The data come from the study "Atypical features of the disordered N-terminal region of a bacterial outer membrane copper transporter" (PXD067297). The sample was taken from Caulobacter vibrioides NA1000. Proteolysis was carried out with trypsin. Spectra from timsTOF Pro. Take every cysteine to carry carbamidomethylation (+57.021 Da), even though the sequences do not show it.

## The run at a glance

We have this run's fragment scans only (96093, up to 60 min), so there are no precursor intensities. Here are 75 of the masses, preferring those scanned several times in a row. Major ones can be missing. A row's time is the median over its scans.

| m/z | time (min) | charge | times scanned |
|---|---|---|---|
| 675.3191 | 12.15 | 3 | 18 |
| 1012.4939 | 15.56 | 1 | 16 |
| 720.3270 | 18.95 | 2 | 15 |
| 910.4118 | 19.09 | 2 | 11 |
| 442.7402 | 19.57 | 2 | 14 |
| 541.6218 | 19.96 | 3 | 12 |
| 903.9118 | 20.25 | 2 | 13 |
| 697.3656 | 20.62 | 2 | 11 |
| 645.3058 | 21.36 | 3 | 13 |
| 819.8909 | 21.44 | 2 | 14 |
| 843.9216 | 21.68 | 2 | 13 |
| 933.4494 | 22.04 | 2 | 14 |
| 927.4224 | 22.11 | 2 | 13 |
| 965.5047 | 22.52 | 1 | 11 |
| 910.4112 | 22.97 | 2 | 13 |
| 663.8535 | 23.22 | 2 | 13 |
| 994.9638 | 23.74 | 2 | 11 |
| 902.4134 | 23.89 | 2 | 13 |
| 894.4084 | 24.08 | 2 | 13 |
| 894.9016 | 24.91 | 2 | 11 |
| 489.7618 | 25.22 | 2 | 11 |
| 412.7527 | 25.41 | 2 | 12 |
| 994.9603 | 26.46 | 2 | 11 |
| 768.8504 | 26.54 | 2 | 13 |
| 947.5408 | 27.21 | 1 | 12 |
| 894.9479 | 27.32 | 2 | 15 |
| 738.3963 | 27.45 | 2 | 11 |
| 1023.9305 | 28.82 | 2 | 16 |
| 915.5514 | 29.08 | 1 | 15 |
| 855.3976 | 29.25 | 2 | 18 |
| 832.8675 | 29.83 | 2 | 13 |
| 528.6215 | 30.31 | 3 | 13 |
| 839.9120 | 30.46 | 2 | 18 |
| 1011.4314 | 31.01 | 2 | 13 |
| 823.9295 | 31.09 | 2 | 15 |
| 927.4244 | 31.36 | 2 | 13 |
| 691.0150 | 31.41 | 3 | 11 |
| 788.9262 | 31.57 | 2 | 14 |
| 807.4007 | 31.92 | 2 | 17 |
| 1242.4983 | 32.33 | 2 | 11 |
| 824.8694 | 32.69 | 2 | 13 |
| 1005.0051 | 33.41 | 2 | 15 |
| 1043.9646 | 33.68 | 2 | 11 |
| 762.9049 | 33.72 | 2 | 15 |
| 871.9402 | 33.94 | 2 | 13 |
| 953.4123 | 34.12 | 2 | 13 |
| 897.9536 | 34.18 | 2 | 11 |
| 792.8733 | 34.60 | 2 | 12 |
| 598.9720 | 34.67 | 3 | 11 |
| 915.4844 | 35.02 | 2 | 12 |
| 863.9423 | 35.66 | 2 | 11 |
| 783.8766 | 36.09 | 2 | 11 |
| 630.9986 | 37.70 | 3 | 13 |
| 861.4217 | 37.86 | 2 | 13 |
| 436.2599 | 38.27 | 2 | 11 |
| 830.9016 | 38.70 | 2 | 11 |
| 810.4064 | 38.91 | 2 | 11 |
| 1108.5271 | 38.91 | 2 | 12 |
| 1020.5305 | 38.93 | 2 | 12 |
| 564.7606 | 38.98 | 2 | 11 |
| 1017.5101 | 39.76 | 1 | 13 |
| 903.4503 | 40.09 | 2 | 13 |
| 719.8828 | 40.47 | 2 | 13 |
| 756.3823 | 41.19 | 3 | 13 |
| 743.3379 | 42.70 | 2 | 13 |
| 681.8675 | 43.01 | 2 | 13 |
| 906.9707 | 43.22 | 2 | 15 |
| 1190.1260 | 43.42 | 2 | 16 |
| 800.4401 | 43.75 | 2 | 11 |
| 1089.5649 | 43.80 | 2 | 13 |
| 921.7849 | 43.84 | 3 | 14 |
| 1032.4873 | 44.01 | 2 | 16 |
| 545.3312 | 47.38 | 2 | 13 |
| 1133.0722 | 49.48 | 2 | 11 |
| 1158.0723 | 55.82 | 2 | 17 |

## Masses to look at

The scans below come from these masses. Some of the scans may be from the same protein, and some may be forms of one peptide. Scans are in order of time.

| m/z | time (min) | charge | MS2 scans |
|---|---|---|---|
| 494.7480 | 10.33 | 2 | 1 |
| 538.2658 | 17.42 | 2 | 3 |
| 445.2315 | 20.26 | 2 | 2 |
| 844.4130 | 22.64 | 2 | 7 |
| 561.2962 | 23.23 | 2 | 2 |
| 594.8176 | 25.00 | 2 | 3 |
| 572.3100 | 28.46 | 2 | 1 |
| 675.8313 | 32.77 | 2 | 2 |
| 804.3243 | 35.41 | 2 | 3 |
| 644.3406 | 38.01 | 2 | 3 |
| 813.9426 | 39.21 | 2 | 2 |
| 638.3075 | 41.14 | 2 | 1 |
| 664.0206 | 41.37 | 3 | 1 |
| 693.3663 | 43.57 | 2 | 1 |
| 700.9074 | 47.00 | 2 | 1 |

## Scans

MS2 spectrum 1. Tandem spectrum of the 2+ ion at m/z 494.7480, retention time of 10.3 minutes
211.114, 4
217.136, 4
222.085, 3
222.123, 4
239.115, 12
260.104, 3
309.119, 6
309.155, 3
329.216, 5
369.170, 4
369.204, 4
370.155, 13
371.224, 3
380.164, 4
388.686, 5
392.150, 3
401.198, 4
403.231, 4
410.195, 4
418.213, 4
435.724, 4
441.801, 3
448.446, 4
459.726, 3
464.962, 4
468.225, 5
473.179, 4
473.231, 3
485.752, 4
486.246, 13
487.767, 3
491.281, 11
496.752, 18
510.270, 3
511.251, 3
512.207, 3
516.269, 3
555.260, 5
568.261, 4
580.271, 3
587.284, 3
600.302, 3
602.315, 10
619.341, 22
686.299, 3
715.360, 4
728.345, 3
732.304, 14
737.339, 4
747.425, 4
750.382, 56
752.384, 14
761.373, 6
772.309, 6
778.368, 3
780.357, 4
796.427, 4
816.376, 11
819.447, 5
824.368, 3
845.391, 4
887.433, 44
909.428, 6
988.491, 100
Putative peptide: THMQGLSSK
Probability correct: 99%
Fragment matches: b2 239.115, b7-H2O^2 369.170, b3 370.155, y5 491.281, y6-NH3 602.315, y6 619.341, b7-H2O 737.339, y7 750.382, b8-H2O 824.368, y8 887.433, precursor 988.491

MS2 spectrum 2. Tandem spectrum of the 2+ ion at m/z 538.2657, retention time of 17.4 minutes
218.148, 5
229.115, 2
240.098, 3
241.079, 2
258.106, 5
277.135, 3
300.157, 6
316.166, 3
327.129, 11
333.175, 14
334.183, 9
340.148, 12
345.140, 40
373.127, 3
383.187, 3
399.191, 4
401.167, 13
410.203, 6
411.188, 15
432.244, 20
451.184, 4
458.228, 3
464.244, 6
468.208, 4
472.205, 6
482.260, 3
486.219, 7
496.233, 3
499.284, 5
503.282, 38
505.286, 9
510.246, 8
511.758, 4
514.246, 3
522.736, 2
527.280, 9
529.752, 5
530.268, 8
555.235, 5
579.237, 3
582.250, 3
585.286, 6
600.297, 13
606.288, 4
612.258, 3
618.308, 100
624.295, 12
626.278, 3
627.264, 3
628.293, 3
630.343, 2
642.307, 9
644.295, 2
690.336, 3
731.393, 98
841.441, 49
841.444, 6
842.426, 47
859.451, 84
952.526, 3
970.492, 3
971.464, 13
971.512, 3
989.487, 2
Putative peptide: SEQLDAVDAK
Probability correct: 99%
Fragment matches: y2 218.148, internal EQ-H2O 240.098, internal EQ 258.106, internal LDA 300.157, b3-H2O 327.129, y3 333.175, b3 345.140, internal DAVD 401.167, y4 432.244, b4 458.228, internal EQLD 486.219, y5 503.282, precursor-NH3^2 529.752, b5-H2O 555.235, y6-H2O 600.297, y6 618.308, b6-H2O 626.278, b6-NH3 627.264, y7 731.393, y8-H2O 841.441, y8-NH3 842.426, y8 859.451, y9-NH3 971.464

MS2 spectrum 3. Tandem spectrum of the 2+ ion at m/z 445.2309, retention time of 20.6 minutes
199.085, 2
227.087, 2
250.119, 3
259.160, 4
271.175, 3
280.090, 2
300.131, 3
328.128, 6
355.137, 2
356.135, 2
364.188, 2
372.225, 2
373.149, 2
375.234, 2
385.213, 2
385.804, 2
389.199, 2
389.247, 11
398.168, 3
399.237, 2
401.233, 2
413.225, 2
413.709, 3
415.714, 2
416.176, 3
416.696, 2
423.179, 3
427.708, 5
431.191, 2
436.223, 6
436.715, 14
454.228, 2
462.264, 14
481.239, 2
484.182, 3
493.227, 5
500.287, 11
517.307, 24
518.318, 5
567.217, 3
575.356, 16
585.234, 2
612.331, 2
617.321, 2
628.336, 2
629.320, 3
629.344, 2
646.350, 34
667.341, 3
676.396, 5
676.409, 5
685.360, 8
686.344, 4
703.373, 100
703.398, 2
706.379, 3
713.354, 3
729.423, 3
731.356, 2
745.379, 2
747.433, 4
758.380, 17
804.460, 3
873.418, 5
Putative peptide: WGEQTLR
Probability correct: 99%
Fragment matches: y4^2 259.160, y2-NH3 271.175, b3-H2O 355.137, y3-NH3 372.225, b3 373.149, y3 389.247, internal GEQT 416.176, precursor-H2O^2 436.223, precursor-NH3^2 436.715, b4-NH3 484.182, y4-NH3 500.287, y4 517.307, b5-NH3 585.234, y5-H2O 628.336, y5-NH3 629.320, y5 646.350, y6-H2O 685.360, y6-NH3 686.344, y6 703.373

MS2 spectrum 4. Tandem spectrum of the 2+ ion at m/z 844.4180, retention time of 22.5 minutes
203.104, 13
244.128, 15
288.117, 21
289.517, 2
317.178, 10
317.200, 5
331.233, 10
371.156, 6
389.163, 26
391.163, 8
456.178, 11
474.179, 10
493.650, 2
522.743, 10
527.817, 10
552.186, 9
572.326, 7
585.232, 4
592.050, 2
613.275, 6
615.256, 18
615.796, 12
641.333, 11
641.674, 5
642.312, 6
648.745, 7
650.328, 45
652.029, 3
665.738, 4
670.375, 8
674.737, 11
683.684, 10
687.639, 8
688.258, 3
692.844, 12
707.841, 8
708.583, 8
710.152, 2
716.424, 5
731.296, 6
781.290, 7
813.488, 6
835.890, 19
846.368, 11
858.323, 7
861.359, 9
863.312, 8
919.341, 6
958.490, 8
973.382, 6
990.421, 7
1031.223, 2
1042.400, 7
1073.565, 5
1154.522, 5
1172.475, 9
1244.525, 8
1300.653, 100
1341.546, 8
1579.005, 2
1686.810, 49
Putative peptide: unassigned

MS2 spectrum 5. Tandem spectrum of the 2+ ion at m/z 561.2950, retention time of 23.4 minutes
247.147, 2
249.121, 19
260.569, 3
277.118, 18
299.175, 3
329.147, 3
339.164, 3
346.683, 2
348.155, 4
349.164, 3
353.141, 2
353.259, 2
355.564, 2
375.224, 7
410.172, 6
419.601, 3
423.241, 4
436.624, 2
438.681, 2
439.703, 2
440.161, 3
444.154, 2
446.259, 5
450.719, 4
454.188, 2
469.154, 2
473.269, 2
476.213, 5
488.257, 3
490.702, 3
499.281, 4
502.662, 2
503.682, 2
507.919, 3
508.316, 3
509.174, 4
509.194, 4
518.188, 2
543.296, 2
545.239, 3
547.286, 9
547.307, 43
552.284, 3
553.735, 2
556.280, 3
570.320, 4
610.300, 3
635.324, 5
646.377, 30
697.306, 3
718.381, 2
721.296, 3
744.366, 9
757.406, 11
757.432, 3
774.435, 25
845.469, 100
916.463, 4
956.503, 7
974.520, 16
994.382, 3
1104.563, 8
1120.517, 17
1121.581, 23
Putative peptide: FEAQVTAVEK
Probability correct: 99%
Fragment matches: a2 249.121, b2 277.118, internal EAQ 329.147, b3 348.155, y3 375.224, y8^2 423.241, y4 446.259, b4 476.213, y5 547.307, precursor-H2O^2 552.284, y6 646.377, y7-NH3 757.406, y7 774.435, y8 845.469, y9-H2O 956.503, y9 974.520, precursor 1121.581

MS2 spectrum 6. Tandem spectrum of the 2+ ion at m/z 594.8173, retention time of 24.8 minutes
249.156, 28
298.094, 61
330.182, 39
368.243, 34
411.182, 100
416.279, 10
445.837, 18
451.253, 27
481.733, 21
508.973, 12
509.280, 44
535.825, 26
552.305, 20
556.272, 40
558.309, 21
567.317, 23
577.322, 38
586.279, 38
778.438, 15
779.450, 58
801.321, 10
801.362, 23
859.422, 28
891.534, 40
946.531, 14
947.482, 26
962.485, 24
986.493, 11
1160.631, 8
Putative peptide: CHLVGAYALGK
Probability correct: 90%
Fragment matches: b2 298.094, b3 411.182, y8 778.438, b7 801.362, y9 891.534

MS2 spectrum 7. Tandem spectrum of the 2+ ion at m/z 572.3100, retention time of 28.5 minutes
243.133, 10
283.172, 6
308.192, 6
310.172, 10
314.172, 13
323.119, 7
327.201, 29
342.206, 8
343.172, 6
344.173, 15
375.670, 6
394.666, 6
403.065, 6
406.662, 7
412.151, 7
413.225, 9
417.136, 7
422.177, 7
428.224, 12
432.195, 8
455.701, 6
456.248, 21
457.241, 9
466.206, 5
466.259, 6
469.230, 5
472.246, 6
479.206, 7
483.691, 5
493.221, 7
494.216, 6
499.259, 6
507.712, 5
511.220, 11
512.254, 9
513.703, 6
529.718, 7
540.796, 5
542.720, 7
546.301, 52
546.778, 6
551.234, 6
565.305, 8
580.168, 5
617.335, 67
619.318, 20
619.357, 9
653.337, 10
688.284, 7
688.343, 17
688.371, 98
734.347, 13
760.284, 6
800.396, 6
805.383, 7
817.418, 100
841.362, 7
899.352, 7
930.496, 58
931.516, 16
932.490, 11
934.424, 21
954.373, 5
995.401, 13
Putative peptide: NVLEAAGLNSR
Probability correct: 99%
Fragment matches: internal LE 243.133, b3-NH3 310.172, internal LEA 314.172, b3 327.201, b4 456.248, y9-NH3^2 457.241, y4-NH3 472.246, y5 546.301, y6 617.335, y7 688.371, y8-NH3 800.396, y8 817.418, y9 930.496

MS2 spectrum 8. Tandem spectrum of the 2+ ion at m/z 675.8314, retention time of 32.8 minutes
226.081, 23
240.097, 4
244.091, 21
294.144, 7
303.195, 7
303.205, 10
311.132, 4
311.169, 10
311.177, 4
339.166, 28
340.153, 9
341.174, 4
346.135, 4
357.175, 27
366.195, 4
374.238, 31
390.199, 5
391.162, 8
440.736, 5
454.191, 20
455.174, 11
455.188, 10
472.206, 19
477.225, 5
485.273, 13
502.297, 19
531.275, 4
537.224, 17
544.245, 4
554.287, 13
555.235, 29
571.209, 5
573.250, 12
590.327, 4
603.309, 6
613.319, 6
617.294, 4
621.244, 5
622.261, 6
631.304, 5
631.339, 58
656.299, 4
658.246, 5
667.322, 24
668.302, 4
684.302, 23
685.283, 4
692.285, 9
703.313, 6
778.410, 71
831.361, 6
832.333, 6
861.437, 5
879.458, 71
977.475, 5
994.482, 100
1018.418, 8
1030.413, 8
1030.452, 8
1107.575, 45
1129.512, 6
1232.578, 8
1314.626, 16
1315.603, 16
Putative peptide: ENLDTFEQAVGK
Probability correct: 99%
Fragment matches: b2-H2O 226.081, b2 244.091, y3 303.205, b3-H2O 339.166, b3-NH3 340.153, b3 357.175, y4 374.238, b4-H2O 454.191, b4-NH3 455.174, b4 472.206, y5-NH3 485.273, y5 502.297, y10^2 554.287, b5-H2O 555.235, b5 573.250, y6 631.339, precursor-NH3^2 667.322, y7 778.410, b7-H2O 831.361, b7-NH3 832.333, y8-H2O 861.437, y8 879.458, y9 994.482, b9-H2O 1030.452, y10 1107.575, b10-H2O 1129.512

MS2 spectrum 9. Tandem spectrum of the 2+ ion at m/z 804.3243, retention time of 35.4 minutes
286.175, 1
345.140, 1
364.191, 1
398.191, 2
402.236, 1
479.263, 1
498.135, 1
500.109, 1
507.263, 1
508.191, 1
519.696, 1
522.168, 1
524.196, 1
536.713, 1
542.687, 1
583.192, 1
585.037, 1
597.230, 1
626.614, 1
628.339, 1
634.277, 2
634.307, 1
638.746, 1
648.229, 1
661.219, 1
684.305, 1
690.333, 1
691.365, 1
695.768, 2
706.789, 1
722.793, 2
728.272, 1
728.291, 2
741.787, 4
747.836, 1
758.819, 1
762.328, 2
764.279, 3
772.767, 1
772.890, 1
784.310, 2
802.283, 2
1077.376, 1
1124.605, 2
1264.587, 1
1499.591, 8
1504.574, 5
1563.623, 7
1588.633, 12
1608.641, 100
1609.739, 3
Putative peptide: no reliable match

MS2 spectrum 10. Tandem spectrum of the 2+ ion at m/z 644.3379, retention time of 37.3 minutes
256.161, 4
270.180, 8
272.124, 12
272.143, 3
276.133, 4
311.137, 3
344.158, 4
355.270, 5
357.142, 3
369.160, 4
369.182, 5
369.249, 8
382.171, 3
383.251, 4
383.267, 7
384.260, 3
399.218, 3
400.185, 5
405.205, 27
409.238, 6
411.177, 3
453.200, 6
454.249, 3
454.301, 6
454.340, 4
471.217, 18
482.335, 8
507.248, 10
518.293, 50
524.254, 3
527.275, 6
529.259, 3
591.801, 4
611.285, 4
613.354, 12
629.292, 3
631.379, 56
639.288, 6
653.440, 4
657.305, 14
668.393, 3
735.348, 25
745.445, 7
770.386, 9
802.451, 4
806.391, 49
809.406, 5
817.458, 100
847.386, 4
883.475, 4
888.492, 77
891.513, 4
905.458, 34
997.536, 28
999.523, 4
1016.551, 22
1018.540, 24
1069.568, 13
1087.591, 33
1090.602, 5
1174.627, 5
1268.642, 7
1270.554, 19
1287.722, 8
Putative peptide: AEAQAWLLTER
Probability correct: 99%
Fragment matches: b3 272.124, b4-H2O 382.171, b4 400.185, y3 405.205, y6^2 409.238, b5 471.217, y4 518.293, y5 631.379, b6-H2O 639.288, b6 657.305, b7 770.386, y6 817.458, b8 883.475, y7 888.492, y8-NH3 999.523, y8 1016.551, y9-H2O 1069.568, y9 1087.591
Probable second peptide in the scan: IGVLVAVESTGDK, 2+, precursor 644.36. Ions: b3 270.180, b4 383.267, b5 482.335, y8 806.391, y9 905.458, y10 1018.540, y12 1174.627

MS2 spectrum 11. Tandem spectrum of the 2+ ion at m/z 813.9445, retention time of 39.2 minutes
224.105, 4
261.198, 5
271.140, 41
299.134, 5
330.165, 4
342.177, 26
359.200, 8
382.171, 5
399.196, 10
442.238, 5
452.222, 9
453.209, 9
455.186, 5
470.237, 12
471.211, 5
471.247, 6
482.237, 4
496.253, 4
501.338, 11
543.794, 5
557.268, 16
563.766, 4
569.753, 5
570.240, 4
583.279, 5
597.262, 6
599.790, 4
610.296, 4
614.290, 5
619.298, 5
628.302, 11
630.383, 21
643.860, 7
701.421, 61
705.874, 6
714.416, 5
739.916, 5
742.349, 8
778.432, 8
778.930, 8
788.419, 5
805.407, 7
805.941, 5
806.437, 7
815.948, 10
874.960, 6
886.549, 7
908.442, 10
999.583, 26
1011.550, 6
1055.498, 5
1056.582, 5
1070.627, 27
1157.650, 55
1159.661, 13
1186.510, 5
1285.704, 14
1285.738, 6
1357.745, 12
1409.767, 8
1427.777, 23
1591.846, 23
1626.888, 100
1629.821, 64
Putative peptide: AQAAQSANAIAEQLIK
Probability correct: 99%
Fragment matches: b3 271.140, b4 342.177, internal QAAQ 399.196, a5 442.238, b5-H2O 452.222, b5-NH3 453.209, b5 470.237, y4 501.338, b6 557.268, b7-H2O 610.296, b7 628.302, y5 630.383, y6 701.421, y14-NH3^2 705.874, b8 742.349, y15^2 778.432, y15^2 M+1 778.930, b10-H2O 908.442, y9 999.583, y10 1070.627, y11 1157.650, y12 1285.704, y14-H2O 1409.767, y14 1427.777, precursor 1626.888

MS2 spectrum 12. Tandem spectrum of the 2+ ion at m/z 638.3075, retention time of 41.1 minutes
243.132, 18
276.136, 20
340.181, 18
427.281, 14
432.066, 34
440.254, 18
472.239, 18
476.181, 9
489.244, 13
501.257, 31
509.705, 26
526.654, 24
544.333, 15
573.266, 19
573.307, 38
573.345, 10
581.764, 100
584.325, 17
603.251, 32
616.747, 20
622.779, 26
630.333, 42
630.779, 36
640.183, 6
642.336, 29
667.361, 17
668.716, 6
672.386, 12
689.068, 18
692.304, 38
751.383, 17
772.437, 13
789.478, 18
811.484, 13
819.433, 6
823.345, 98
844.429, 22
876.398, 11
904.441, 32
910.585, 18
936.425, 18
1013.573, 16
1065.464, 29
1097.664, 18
Putative peptide: LPELMAEAMDR
Probability correct: 99%
Fragment matches: b3 340.181, y10^2 581.764, y5-H2O 603.251, y6 692.304, y7 823.345, y8 936.425, y9 1065.464

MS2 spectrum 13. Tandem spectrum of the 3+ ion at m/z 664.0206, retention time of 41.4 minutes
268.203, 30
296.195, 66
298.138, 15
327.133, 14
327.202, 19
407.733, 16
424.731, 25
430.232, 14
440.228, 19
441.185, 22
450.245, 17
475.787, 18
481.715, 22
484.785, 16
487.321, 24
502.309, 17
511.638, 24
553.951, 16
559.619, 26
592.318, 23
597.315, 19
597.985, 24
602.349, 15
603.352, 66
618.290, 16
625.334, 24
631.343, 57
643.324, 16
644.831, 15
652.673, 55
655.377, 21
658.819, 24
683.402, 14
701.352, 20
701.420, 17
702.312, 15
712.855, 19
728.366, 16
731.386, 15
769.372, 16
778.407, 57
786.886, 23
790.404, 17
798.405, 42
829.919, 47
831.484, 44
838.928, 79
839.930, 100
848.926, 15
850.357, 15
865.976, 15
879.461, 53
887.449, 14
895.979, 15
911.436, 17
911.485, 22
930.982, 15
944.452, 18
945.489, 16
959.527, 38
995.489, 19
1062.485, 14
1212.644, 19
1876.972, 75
Compared with scan 8, the neutral mass is about 639.39 Da heavier. Recurring here: that scan's y6, y7 and y8. Shifted by that mass: that scan's b5 to 1212.644 (b11 here).
Putative peptide: LSLPTKENLDTFEQAVGK
Probability correct: 90%
Fragment matches: b3-H2O 296.195, internal PTK 327.202, y8^2 440.228, y15^3 559.619, y16^3 597.315, y6 631.343, y7 778.407, y14^2 790.404, y15-H2O^2 829.919, y15^2 838.928, y8 879.461, b11 1212.644, y17 1876.972

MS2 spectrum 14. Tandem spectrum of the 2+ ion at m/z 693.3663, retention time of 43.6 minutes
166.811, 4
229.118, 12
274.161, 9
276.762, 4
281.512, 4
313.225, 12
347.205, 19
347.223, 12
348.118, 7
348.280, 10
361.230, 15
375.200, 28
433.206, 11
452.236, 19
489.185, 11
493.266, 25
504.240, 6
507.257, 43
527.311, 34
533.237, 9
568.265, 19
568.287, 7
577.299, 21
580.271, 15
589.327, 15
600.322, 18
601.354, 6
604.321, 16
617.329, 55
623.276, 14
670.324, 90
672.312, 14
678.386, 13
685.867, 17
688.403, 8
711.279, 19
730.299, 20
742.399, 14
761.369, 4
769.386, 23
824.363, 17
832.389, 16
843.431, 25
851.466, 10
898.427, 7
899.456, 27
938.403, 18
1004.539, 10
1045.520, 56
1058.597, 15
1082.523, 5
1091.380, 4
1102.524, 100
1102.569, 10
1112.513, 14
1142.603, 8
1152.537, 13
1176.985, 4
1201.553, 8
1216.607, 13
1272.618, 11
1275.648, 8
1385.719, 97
Putative peptide: LGLGFEVYCTVK
Probability correct: 90%
Fragment matches: y3 347.223, internal GLGF 375.200, internal GFEV 433.206, y4 507.257, b6 617.329, y5 670.324, y6 769.386, y7 898.427, y8 1045.520, y9 1102.524, y11 1272.618

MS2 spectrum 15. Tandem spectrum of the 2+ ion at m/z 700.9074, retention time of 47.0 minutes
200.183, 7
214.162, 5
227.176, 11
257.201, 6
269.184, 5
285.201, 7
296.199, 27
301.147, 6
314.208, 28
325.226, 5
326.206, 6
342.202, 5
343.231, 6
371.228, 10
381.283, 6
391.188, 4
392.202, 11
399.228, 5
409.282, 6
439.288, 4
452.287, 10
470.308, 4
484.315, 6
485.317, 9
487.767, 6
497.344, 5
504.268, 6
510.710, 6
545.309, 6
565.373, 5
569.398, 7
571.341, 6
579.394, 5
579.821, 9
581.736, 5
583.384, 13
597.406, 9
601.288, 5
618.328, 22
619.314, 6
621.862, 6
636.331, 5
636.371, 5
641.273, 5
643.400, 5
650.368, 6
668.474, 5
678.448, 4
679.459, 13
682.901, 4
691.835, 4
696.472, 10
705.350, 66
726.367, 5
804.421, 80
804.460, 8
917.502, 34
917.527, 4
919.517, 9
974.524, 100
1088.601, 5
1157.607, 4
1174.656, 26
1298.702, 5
Putative peptide: LLSLGLVSNIESR
Probability correct: 99%
Fragment matches: b2 227.176, b3-H2O 296.199, b3 314.208, internal LSLG 371.228, y3 391.188, b4-H2O 409.282, b5 484.315, y9^2 487.767, y4 504.268, b6-H2O 579.394, b6 597.406, y5-NH3 601.288, y5 618.328, a7 668.474, b7-H2O 678.448, b7 696.472, y6 705.350, y7 804.421, y8 917.502, y9 974.524, y11-NH3 1157.607, y11 1174.656

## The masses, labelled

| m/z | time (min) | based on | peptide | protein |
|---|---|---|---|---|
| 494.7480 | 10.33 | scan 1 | THMQGLSSK | DNA recombination protein RmuC homolog (A0A0H3C465) |
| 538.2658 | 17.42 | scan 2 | SEQLDAVDAK | Lrp-family transcriptional regulator (A0A0H3CCW8) |
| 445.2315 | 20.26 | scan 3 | WGEQTLR | DNA recombination protein RmuC homolog (A0A0H3C465) |
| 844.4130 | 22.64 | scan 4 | no label | - |
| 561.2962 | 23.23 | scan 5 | FEAQVTAVEK | DNA recombination protein RmuC homolog (A0A0H3C465) |
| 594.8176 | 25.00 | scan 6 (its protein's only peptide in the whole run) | CHLVGAYALGK | mRNA 3'-end processing factor (A0A0H3CDY8) (rests on one peptide) |
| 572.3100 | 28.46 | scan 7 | NVLEAAGLNSR | DNA recombination protein RmuC homolog (A0A0H3C465) |
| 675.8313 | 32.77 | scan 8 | ENLDTFEQAVGK | Lrp-family transcriptional regulator (A0A0H3CCW8) |
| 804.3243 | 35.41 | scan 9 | no label | - |
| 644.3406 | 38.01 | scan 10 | AEAQAWLLTER | DNA recombination protein RmuC homolog (A0A0H3C465) |
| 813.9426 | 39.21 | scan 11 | AQAAQSANAIAEQLIK | DNA recombination protein RmuC homolog (A0A0H3C465) |
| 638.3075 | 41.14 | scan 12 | LPELMAEAMDR | DNA recombination protein RmuC homolog (A0A0H3C465) |
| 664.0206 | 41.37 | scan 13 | LSLPTKENLDTFEQAVGK | Lrp-family transcriptional regulator (A0A0H3CCW8) |
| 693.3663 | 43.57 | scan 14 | LGLGFEVYCTVK | Lrp-family transcriptional regulator (A0A0H3CCW8) |
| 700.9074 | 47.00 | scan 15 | LLSLGLVSNIESR | Lrp-family transcriptional regulator (A0A0H3CCW8) |

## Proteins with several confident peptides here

- Scans 1, 3, 5, 7, 10, 11 and 12: 7 peptides of DNA recombination protein RmuC homolog (CCNA_00272, A0A0H3C465). These scans cover residues 35-45, 69-84, 115-124, 168-185, 251-259 and 291-301 of its 429 residues.
- Scans 2, 8, 13, 14 and 15: 5 peptides of Lrp-family transcriptional regulator (CCNA_03281, A0A0H3CCW8). These scans cover residues 2-11, 63-92 and 128-140 of its 165 residues.